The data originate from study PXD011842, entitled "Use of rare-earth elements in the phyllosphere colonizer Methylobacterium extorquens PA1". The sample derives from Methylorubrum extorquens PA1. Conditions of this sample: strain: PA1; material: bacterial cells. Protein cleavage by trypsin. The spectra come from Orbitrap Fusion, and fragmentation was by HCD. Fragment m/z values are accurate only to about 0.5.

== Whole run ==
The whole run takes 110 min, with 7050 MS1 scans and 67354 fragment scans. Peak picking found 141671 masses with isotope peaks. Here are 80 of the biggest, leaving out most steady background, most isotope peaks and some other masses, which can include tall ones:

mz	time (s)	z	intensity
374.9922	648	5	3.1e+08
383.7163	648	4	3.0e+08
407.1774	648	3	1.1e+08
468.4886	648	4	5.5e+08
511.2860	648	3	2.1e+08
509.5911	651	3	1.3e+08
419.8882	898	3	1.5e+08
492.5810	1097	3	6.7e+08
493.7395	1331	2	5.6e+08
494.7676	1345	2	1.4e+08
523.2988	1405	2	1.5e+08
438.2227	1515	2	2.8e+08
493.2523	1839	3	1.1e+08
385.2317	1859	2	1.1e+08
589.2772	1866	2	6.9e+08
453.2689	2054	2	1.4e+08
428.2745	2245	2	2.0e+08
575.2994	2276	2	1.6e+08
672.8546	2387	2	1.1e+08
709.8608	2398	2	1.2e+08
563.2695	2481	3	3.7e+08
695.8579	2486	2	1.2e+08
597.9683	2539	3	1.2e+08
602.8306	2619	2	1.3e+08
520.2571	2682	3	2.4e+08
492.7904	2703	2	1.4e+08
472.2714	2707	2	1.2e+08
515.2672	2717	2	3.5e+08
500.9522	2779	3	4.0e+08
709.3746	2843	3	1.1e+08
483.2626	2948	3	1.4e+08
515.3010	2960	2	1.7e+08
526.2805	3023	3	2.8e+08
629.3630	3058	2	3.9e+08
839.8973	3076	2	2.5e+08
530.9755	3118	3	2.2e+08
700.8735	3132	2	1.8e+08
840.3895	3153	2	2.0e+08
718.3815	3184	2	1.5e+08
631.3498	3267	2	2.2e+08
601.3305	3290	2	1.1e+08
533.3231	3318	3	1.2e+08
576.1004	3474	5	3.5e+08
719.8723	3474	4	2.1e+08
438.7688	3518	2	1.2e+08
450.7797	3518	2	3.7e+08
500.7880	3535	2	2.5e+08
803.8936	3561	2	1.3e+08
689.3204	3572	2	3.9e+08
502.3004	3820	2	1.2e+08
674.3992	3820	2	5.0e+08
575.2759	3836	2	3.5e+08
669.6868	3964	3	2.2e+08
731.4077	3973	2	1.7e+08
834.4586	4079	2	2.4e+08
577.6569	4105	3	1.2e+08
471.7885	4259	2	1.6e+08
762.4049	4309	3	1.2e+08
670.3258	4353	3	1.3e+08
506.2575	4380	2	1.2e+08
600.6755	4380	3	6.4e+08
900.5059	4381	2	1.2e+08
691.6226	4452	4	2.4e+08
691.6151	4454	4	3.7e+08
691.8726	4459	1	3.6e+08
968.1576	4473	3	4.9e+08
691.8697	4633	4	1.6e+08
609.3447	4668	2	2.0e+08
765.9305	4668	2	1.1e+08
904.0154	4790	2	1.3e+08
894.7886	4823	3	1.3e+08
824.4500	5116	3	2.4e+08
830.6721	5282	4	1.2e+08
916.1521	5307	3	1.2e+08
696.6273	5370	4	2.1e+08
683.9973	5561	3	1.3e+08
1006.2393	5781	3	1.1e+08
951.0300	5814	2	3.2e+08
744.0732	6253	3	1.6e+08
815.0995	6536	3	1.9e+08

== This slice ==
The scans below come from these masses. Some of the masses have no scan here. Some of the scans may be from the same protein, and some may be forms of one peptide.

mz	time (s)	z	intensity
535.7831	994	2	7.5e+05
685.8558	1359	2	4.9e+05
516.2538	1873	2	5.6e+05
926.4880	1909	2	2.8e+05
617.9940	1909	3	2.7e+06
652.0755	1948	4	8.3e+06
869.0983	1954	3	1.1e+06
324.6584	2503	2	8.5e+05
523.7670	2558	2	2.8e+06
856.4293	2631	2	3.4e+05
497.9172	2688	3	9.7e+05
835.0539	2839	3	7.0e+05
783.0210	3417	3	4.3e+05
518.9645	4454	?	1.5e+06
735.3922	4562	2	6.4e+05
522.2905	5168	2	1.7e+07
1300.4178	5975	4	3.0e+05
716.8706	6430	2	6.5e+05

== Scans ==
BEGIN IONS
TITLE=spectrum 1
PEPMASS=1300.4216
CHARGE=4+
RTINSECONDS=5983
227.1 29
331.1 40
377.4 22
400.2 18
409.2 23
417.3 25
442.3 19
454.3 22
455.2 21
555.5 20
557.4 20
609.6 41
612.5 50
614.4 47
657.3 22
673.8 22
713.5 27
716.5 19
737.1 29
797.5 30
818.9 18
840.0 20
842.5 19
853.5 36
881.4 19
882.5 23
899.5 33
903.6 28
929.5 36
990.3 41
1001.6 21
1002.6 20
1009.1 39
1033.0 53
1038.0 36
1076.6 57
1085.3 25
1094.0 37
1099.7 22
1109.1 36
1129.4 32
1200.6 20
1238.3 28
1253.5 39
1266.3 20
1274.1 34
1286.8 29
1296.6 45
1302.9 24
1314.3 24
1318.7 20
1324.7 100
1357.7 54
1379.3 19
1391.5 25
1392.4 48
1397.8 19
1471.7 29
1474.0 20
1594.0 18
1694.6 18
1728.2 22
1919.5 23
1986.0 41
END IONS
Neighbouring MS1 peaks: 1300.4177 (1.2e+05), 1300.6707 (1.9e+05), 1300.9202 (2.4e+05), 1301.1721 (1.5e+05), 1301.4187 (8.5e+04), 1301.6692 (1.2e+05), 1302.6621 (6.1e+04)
Leading candidate: no peptide assigned

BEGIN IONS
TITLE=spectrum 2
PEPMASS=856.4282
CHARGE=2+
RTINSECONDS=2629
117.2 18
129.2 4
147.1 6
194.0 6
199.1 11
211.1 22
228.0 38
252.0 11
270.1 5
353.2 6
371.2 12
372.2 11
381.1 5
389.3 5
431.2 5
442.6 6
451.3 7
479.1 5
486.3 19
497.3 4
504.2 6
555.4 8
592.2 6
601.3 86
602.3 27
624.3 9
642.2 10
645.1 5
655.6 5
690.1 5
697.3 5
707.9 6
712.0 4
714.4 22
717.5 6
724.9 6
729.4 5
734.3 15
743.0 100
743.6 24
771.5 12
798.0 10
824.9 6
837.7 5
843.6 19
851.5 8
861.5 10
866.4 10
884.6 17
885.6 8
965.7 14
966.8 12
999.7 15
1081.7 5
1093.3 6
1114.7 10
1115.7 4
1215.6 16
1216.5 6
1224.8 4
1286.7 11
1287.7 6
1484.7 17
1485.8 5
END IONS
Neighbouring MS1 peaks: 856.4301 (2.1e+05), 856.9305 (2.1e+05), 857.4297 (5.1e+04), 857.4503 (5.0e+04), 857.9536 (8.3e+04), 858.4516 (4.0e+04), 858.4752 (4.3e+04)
Leading candidate: VQPTATDGVEIPDQNK, 99%
Protein: SPOR domain-containing protein (TK0001_2310, A0A2N9ANN9, Methylorubrum extorquens)
Identified fragments:
m/z 129.2: y(1)-H2O
m/z 147.1: y(1)
m/z 211.1: b(2)-NH3
m/z 228.0: b(2)
m/z 371.2: y(3)-H2O
m/z 389.3: y(3)
m/z 486.3: y(4)-H2O
m/z 497.3: b(5)
m/z 504.2: y(4)
m/z 601.3: y(5)
m/z 602.3: y(5) isotope
m/z 697.3: y(6)-NH3
m/z 714.4: y(6)
m/z 743.0: y(14)(2+)
m/z 798.0: y(15)-H2O(2+)
m/z 843.6: y(7)
m/z 851.5: b(9)-H2O
m/z 999.7: y(9)
m/z 1114.7: y(10)
m/z 1115.7: y(10) isotope
m/z 1215.6: y(11)
m/z 1216.5: y(11) isotope
m/z 1286.7: y(12)
m/z 1287.7: y(12) isotope
m/z 1484.7: y(14)
m/z 1485.8: y(14) isotope

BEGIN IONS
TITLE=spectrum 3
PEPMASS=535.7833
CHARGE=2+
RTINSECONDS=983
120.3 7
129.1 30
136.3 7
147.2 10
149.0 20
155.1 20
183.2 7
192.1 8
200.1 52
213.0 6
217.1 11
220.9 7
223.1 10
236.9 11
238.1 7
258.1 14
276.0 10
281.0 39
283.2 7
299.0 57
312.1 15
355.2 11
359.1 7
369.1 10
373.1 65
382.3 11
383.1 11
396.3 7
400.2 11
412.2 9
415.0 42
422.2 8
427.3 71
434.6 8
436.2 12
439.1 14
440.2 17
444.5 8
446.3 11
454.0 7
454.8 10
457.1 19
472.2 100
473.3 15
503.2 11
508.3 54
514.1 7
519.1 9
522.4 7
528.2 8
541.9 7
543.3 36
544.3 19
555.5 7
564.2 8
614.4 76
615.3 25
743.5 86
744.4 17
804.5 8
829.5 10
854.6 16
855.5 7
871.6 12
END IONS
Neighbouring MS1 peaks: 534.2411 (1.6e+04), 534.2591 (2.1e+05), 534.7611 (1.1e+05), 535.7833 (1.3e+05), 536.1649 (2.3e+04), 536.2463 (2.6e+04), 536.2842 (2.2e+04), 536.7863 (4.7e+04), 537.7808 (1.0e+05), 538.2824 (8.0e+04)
Leading candidate: GAAQEAAPVTR, 99%
Protein: SPOR domain-containing protein (TK0001_2310, A0A2N9ANN9, Methylorubrum extorquens)
Identified fragments:
m/z 129.1: b(2)
m/z 200.1: b(3)
m/z 258.1: y(2)-H2O
m/z 276.0: y(2)
m/z 436.2: y(8)(2+)
m/z 439.1: b(5)-H2O
m/z 440.2: b(5)-NH3
m/z 457.1: b(5)
m/z 472.2: y(4)
m/z 473.3: y(4) isotope
m/z 528.2: b(6)
m/z 543.3: y(5)
m/z 614.4: y(6)
m/z 615.3: y(6) isotope
m/z 743.5: y(7)
m/z 744.4: y(7) isotope
m/z 871.6: y(8)

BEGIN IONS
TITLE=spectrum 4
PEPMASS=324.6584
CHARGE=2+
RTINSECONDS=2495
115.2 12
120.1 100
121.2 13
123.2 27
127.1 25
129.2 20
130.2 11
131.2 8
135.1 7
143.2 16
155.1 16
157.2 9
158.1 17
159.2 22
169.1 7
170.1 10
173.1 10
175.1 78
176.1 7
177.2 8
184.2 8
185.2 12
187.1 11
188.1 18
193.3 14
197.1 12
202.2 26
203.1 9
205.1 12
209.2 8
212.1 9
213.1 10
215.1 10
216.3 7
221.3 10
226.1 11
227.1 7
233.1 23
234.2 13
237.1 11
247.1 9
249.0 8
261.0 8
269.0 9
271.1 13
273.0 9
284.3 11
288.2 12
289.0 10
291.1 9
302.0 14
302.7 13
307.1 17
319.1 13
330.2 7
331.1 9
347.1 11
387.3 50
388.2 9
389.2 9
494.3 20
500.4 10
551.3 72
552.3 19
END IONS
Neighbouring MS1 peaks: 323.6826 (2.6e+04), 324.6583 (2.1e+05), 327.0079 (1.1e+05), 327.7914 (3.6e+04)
Leading candidate: unidentified

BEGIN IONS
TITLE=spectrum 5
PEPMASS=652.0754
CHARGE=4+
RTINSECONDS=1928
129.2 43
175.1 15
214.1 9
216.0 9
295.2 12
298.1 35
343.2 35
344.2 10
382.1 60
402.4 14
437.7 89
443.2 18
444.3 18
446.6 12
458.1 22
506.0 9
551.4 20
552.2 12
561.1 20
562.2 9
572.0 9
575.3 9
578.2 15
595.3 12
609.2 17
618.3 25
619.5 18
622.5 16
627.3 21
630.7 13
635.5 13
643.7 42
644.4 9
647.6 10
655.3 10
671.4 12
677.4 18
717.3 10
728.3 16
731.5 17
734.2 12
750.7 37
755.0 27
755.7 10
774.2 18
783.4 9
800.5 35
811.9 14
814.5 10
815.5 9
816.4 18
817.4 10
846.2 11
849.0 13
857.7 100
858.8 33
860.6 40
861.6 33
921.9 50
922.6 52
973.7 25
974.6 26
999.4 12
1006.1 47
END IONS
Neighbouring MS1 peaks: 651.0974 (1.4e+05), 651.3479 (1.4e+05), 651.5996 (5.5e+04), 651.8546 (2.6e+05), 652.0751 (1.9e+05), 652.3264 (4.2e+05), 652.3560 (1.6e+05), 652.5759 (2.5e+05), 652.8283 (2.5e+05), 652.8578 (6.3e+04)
Leading candidate: ASETGRPARVEPTFVDEPAHDPAR, 99%
Protein: SPOR domain-containing protein (TK0001_2310, A0A2N9ANN9, Methylorubrum extorquens)
Identified fragments:
m/z 175.1: y(1)
m/z 298.1: y(5)(2+)
m/z 343.2: y(3)
m/z 382.1: y(7)(2+)
m/z 458.1: y(4)
m/z 578.2: y(5)-NH3 or b(11)(2+)
m/z 595.3: y(5)
m/z 627.3: y(11)(2+)
m/z 671.4: a(7) or b(19)(3+)
m/z 750.7: b(14)(2+)
m/z 857.7: b(16)(2+)
m/z 921.9: b(17)(2+)
m/z 1006.1: b(19)(2+)

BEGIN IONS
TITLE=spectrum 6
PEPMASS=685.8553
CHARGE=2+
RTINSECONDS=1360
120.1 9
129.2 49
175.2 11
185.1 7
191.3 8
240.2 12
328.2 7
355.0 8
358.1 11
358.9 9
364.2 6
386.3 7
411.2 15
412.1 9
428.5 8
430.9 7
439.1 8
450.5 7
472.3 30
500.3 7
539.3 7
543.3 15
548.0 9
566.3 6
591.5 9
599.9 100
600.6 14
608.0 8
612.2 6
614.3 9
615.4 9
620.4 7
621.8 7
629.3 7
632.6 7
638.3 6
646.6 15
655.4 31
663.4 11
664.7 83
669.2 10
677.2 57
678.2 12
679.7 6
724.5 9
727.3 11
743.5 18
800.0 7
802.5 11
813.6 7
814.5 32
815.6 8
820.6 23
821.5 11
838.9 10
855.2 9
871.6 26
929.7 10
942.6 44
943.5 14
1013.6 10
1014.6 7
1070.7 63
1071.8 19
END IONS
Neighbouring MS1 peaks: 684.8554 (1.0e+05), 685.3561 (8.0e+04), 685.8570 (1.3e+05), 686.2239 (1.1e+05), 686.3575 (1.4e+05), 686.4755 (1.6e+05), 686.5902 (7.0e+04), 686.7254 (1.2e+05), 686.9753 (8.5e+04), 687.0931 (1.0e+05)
Compared with scan 3, this peptide measures about 300.14 Da heavier. The peaks in common include scan 3's y(4), y(5), y(6), y(7) and y(8). Moved by the same mass: that scan's b(3) to 500.3 (b(5) here).
Leading candidate: (carb)-EKGAAQEAAPVTR, 65%; EK(carb)GAAQEAAPVTR, 5%
These differ only in where the modification sits.
Protein: SPOR domain-containing protein (TK0001_2310, A0A2N9ANN9, Methylorubrum extorquens), if the peptide is right
Identified fragments, assuming the first:
m/z 175.2: y(1)
m/z 358.1: b(3)
m/z 411.2: b(4)-H2O
m/z 472.3: y(4)
m/z 500.3: b(5)
m/z 543.3: y(5)
m/z 599.9: y(12)(2+)
m/z 614.3: y(6)
m/z 677.2: parent-H2O(2+)
m/z 743.5: y(7)
m/z 871.6: y(8)
m/z 942.6: y(9)
m/z 943.5: y(9) isotope
m/z 1013.6: y(10)
m/z 1014.6: y(10) isotope
m/z 1070.7: y(11)
m/z 1071.8: y(11) isotope

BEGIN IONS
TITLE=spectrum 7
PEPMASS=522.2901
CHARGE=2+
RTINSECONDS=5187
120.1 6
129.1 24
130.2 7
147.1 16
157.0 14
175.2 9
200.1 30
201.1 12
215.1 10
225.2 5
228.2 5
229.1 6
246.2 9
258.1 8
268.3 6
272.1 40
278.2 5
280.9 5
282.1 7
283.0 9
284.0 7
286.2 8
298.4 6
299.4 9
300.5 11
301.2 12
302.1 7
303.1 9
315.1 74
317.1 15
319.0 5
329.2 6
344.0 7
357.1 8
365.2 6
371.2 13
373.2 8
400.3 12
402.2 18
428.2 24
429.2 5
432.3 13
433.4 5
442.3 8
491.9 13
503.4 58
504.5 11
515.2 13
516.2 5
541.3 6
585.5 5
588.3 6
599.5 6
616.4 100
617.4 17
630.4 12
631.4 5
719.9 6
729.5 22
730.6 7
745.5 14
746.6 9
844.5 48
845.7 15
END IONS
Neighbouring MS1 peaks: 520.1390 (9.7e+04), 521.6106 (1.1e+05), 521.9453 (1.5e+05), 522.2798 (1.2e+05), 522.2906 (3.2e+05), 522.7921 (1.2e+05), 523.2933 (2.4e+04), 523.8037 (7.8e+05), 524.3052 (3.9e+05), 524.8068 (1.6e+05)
Leading candidate: AALDSASLPAK, 65%
Protein: Uncharacterized protein (TK0001_5871, A0A2N9AYP4, Methylorubrum extorquens), if the peptide is right
Identified fragments:
m/z 129.1: y(1)-H2O
m/z 147.1: y(1)
m/z 200.1: y(2)-H2O
m/z 228.2: a(3)
m/z 258.1: y(5)(2+)
m/z 315.1: y(3)
m/z 371.2: b(4)
m/z 428.2: y(4)
m/z 429.2: y(4) isotope
m/z 515.2: y(5)
m/z 516.2: y(5) isotope
m/z 588.3: a(7)
m/z 616.4: b(7)
m/z 617.4: b(7) isotope
m/z 729.5: b(8)
m/z 730.6: b(8) isotope

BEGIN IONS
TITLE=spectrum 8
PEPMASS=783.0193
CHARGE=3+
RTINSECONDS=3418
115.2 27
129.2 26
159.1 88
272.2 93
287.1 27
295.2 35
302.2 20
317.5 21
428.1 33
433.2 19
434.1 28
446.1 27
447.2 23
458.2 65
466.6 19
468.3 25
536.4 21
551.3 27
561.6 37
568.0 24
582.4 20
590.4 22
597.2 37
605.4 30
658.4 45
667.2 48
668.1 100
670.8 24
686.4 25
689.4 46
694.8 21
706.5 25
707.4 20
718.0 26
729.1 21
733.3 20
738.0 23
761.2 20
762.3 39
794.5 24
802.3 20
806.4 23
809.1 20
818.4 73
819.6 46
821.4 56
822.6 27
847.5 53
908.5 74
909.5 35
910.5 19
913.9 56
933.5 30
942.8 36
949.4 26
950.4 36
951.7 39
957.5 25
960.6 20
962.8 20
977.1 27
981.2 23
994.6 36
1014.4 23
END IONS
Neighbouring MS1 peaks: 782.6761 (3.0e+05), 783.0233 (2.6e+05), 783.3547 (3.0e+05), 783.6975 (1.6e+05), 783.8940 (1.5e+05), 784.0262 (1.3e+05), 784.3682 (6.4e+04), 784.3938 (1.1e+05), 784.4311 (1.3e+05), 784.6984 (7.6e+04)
Leading candidate: SDGGEPGQGGATPGGTLSDTFGEPR, 99%
Protein: SPOR domain-containing protein (TK0001_2310, A0A2N9ANN9, Methylorubrum extorquens)
Identified fragments:
m/z 272.2: y(2)
m/z 446.1: b(5)
m/z 458.2: y(4)
m/z 590.4: y(11)(2+)
m/z 605.4: y(5)
m/z 667.2: y(13)(2+)
m/z 706.5: y(6)
m/z 718.0: y(14)(2+)
m/z 821.4: y(7)
m/z 908.5: y(8)
m/z 909.5: y(8) isotope
m/z 951.7: y(20)(2+)
m/z 1014.4: b(12)

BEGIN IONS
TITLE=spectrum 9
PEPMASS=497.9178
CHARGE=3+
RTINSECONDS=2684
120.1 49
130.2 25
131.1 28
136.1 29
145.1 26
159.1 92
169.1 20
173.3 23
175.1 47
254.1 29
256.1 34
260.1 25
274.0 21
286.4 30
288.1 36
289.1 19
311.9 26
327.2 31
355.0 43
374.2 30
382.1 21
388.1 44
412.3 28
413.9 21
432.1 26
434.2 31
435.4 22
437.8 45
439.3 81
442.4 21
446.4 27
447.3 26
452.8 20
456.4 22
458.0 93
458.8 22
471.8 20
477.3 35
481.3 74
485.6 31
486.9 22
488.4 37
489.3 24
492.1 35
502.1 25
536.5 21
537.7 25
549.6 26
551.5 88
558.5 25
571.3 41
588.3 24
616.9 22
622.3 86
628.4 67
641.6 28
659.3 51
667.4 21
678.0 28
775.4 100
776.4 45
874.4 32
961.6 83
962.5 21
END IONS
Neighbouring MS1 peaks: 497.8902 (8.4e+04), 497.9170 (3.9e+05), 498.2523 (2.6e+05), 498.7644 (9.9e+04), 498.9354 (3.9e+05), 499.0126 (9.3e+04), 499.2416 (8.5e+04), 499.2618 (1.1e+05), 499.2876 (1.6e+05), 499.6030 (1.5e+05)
Leading candidate: TGTGTLSVFGHQMR, 99%
Protein: Thymidylate synthase (thyA, B7KQG2, Methylorubrum extorquens)
Identified fragments:
m/z 120.1: Imm-F
m/z 131.1: a(2)
m/z 159.1: b(2)
m/z 175.1: y(1)
m/z 260.1: b(3)
m/z 286.4: y(4)(2+)
m/z 434.2: y(3)
m/z 437.8: y(7)(2+)
m/z 481.3: y(8)(2+)
m/z 492.1: parent-H2O(3+)
m/z 537.7: y(9)(2+)
m/z 571.3: y(4)
m/z 588.3: y(10)(2+)
m/z 616.9: y(11)(2+)
m/z 628.4: y(5)
m/z 659.3: b(13)(2+)
m/z 667.4: y(12)(2+)
m/z 775.4: y(6)
m/z 776.4: y(6) isotope
m/z 874.4: y(7)
m/z 961.6: y(8)
m/z 962.5: y(8) isotope

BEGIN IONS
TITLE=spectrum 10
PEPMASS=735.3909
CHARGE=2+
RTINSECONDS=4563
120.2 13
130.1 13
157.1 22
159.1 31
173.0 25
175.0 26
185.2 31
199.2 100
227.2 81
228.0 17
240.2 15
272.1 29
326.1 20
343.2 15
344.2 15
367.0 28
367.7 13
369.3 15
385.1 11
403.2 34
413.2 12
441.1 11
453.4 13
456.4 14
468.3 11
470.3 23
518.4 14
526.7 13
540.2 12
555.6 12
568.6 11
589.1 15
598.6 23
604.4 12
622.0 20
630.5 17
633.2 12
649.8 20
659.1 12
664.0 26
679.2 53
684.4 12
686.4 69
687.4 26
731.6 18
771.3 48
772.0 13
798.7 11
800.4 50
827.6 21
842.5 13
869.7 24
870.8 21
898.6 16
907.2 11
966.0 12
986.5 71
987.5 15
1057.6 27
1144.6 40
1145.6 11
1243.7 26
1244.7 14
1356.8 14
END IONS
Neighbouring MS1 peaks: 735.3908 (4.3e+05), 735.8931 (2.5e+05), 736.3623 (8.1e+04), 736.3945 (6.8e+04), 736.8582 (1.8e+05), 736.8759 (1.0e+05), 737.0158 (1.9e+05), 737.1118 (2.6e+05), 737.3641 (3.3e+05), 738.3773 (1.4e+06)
Leading candidate: LIVSAWNPADLDR, 99%
Protein: Thymidylate synthase (thyA, B7KQG2, Methylorubrum extorquens)
Identified fragments:
m/z 157.1: y(1)-H2O
m/z 159.1: Imm-W
m/z 175.0: y(1)
m/z 199.2: a(2)
m/z 227.2: b(2)
m/z 403.2: y(3)
m/z 413.2: b(4)
m/z 456.4: a(5)
m/z 518.4: y(4)
m/z 679.2: y(12)(2+)
m/z 686.4: y(6)
m/z 687.4: y(6) isotope
m/z 800.4: y(7)
m/z 986.5: y(8)
m/z 987.5: y(8) isotope
m/z 1057.6: y(9)
m/z 1144.6: y(10)
m/z 1145.6: y(10) isotope
m/z 1243.7: y(11)
m/z 1244.7: y(11) isotope
m/z 1356.8: y(12)

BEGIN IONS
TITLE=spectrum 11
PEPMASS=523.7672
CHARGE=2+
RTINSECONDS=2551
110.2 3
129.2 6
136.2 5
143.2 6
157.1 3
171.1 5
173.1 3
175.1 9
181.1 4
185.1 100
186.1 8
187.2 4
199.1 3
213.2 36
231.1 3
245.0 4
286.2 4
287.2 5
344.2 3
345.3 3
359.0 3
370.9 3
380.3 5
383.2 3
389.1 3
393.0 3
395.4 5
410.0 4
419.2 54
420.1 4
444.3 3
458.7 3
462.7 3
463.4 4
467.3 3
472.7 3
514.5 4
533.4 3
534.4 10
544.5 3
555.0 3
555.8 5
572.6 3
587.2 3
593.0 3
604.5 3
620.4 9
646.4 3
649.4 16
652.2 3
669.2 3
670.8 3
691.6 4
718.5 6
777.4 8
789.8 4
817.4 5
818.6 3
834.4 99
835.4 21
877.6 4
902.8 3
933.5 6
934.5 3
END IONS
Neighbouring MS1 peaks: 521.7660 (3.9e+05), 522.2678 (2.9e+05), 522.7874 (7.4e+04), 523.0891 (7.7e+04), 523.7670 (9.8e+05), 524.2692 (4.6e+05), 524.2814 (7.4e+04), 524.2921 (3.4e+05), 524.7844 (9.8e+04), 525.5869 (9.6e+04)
Leading candidate: IVGQDDPFR, 99%
Protein: SPOR domain-containing protein (TK0001_2310, A0A2N9ANN9, Methylorubrum extorquens)
Identified fragments:
m/z 157.1: y(1)-H2O
m/z 175.1: y(1)
m/z 185.1: a(2)
m/z 213.2: b(2)
m/z 419.2: y(3)
m/z 420.1: y(3) isotope
m/z 534.4: y(4)
m/z 649.4: y(5)
m/z 777.4: y(6)
m/z 817.4: y(7)-NH3
m/z 834.4: y(7)
m/z 835.4: y(7) isotope
m/z 933.5: y(8)
m/z 934.5: y(8) isotope

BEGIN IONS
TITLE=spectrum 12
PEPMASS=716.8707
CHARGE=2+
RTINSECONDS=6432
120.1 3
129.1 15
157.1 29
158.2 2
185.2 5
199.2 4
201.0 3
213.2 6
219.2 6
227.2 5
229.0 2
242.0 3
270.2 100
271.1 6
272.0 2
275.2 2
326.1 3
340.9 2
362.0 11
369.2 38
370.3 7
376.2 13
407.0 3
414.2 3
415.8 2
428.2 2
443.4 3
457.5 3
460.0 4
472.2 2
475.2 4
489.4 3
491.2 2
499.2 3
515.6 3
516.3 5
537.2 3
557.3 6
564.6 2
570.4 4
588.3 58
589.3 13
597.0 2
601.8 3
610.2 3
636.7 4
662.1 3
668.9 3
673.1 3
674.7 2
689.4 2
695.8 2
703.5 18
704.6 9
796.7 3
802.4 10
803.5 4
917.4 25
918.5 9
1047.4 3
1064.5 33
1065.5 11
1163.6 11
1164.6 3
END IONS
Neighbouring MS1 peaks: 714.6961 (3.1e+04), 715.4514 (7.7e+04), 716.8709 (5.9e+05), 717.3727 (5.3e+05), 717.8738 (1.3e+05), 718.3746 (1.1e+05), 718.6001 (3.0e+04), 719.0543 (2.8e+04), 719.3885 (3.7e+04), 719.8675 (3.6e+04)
Leading candidate: no peptide assigned

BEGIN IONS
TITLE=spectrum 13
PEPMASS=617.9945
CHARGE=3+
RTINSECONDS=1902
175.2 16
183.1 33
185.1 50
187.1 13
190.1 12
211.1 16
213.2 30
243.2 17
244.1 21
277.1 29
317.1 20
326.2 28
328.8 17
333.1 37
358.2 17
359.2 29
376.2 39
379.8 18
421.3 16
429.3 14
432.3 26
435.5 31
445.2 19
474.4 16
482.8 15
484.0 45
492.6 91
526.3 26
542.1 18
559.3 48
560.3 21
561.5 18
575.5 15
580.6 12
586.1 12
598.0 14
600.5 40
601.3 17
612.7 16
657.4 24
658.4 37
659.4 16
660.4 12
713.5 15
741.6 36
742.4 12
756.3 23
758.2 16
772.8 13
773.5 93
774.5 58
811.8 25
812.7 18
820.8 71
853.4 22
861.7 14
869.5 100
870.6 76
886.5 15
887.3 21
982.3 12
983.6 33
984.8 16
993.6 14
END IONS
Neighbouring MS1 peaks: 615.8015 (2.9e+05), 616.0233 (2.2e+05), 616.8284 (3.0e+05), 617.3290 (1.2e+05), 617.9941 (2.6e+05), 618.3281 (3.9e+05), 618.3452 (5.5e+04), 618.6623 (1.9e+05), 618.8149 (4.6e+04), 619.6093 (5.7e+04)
Leading candidate: IVNREEQPLDVNQAAR, 99%
Protein: SPOR domain-containing protein (TK0001_2310, A0A2N9ANN9, Methylorubrum extorquens)
Identified fragments:
m/z 175.2: y(1)
m/z 185.1: a(2)
m/z 213.2: b(2)
m/z 435.5: b(7)(2+)
m/z 484.0: b(8)(2+)
m/z 492.6: y(9)(2+)
m/z 559.3: y(5)
m/z 560.3: y(5) isotope
m/z 598.0: b(10)(2+)
m/z 658.4: y(6)
m/z 659.4: y(6) isotope
m/z 713.5: a(6)
m/z 741.6: b(6)
m/z 773.5: y(7)
m/z 774.5: y(7) isotope
m/z 820.8: y(14)(2+)
m/z 869.5: b(7)
m/z 886.5: y(8)
m/z 983.6: y(9)

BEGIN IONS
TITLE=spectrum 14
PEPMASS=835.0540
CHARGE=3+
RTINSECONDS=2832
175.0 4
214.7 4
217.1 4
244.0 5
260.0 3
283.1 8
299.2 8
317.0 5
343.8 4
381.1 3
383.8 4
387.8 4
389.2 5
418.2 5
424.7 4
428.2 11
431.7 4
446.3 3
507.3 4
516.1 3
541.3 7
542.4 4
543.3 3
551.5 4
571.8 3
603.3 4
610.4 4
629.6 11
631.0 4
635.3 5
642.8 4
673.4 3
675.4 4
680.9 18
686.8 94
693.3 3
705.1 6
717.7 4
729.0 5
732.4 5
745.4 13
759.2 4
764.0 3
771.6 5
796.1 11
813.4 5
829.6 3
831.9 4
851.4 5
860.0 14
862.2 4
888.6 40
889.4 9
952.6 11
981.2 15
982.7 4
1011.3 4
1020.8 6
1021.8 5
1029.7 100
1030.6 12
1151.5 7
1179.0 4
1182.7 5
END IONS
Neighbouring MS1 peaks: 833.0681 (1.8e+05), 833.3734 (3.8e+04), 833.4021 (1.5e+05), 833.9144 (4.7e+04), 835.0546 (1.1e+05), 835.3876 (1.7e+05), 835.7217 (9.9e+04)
Relative to scan 8, this peptide measures about 156.10 Da heavier. Shared peaks include scan 8's b(5). Shifted by that mass, divided by the ion's charge: scan 8's y(13)(2+) to 745.4 (y(14)(2+) here), y(14)(2+) to 796.1 (y(15)(2+) here), y(20)(2+) to 1029.7 (y(21)(2+) here).
Leading candidate: SDGGEPGQGGATPGGTLSDTFGEPRR, 99%
Protein: SPOR domain-containing protein (TK0001_2310, A0A2N9ANN9, Methylorubrum extorquens)
Identified fragments:
m/z 260.0: b(3)
m/z 317.0: b(4)
m/z 428.2: y(3) or b(5)-H2O
m/z 446.3: b(5)
m/z 680.9: y(21)-H2O(3+)
m/z 686.8: y(21)(3+)
m/z 745.4: y(14)(2+)
m/z 764.0: b(18)(2+)
m/z 796.1: y(15)(2+)
m/z 860.0: y(17)(2+)
m/z 888.6: y(18)(2+)
m/z 952.6: y(19)(2+)
m/z 981.2: y(20)(2+)
m/z 1029.7: y(21)(2+)

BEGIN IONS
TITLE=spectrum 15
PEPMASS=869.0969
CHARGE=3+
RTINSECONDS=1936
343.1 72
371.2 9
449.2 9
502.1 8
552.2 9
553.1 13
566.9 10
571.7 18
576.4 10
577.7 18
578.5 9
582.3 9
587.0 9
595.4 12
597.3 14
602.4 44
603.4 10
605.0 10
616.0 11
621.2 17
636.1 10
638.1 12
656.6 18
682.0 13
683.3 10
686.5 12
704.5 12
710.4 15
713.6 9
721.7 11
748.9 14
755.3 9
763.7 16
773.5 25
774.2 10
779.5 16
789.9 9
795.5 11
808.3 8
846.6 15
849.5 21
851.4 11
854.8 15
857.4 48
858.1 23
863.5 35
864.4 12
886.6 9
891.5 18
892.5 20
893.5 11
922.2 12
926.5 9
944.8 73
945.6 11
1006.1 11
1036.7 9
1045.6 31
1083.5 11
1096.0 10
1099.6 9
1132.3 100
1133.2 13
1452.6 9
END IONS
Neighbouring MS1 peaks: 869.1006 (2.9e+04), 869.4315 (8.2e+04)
Same neutral mass as scan 5, at another charge and at about the same time. Recurring here: that scan's b(16)(2+), b(17)(2+), b(19)(2+), y(3) and y(5).
Leading candidate: ASETGRPARVEPTFVDEPAHDPAR, 90%
Protein: SPOR domain-containing protein (TK0001_2310, A0A2N9ANN9, Methylorubrum extorquens)
Identified fragments:
m/z 343.1: y(3)
m/z 371.2: b(4)-H2O
m/z 595.4: y(5)
m/z 602.4: b(6)
m/z 603.4: b(6) isotope
m/z 755.3: b(21)(3+)
m/z 857.4: b(16)(2+)
m/z 863.5: parent-H2O(3+)
m/z 892.5: y(8)
m/z 893.5: y(8) isotope
m/z 922.2: b(17)(2+)
m/z 926.5: b(9)
m/z 1006.1: b(19)(2+)
m/z 1132.3: b(21)(2+)

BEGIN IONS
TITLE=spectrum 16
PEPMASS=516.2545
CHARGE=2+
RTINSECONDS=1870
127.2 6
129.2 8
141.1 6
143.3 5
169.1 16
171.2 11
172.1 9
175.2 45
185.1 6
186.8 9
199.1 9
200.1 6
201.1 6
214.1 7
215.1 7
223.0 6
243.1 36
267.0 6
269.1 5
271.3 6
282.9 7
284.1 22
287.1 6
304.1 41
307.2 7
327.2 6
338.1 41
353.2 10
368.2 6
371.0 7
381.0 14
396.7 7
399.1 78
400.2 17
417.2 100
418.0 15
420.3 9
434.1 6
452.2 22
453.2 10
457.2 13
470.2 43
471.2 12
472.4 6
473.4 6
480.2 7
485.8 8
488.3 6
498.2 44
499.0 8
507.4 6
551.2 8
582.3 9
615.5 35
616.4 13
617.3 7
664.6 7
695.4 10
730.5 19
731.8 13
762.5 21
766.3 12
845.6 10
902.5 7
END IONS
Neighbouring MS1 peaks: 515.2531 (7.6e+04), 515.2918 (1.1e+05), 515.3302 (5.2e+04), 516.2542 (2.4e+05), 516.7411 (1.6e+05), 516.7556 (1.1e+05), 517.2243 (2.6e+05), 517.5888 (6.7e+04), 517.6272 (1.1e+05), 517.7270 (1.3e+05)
Leading candidate: EGDDVVIER, 99%
Protein: Heme biosynthesis protein HemY (BK022_17615, A0A1S1NY36, Methylorubrum extorquens)
Identified fragments:
m/z 169.1: b(2)-H2O
m/z 175.2: y(1)
m/z 284.1: b(3)-H2O
m/z 304.1: y(2)
m/z 399.1: b(4)-H2O
m/z 400.2: b(4)-H2O isotope
m/z 417.2: b(4) or y(3)
m/z 488.3: a(5)
m/z 498.2: b(5)-H2O
m/z 507.4: parent-H2O(2+)
m/z 615.5: y(5)
m/z 616.4: y(5) isotope
m/z 730.5: y(6)
m/z 845.6: y(7)
m/z 902.5: y(8)

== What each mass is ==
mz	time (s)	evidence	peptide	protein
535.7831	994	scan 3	GAAQEAAPVTR	SPOR domain-containing protein (A0A2N9ANN9)
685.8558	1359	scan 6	(carb)-EKGAAQEAAPVTR (uncertain)	SPOR domain-containing protein (A0A2N9ANN9), if the peptide is right
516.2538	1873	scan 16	EGDDVVIER	Heme biosynthesis protein HemY (A0A1S1NY36)
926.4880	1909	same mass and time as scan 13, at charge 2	IVNREEQPLDVNQAAR	SPOR domain-containing protein (A0A2N9ANN9)
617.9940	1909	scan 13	IVNREEQPLDVNQAAR	SPOR domain-containing protein (A0A2N9ANN9)
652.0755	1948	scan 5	ASETGRPARVEPTFVDEPAHDPAR	SPOR domain-containing protein (A0A2N9ANN9)
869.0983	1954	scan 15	ASETGRPARVEPTFVDEPAHDPAR	SPOR domain-containing protein (A0A2N9ANN9)
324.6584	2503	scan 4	no label	-
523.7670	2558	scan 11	IVGQDDPFR	SPOR domain-containing protein (A0A2N9ANN9)
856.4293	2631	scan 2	VQPTATDGVEIPDQNK	SPOR domain-containing protein (A0A2N9ANN9)
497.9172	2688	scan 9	TGTGTLSVFGHQMR	thyA
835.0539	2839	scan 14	SDGGEPGQGGATPGGTLSDTFGEPRR	SPOR domain-containing protein (A0A2N9ANN9)
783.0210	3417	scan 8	SDGGEPGQGGATPGGTLSDTFGEPR	SPOR domain-containing protein (A0A2N9ANN9)
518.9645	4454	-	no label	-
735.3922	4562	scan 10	LIVSAWNPADLDR	thyA
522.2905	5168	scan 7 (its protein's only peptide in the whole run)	AALDSASLPAK (uncertain)	Uncharacterized protein (A0A2N9AYP4), if the peptide is right (rests on one peptide)
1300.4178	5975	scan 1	no label	-
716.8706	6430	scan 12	no label	-

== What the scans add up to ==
- Scans 2, 3, 5, 8, 11, 13, 14 and 15: 7 peptides of SPOR domain-containing protein (TK0001_2310, A0A2N9ANN9, Methylorubrum extorquens). These scans cover residues 51-59, 68-102, 206-221, 235-250 and 256-281 of its 472 residues. Scan 6 may belong here too.
- Scans 9 and 10: 2 peptides of Thymidylate synthase (thyA, B7KQG2, Methylorubrum extorquens). These scans cover residues 22-35 and 128-140 of its 264 residues.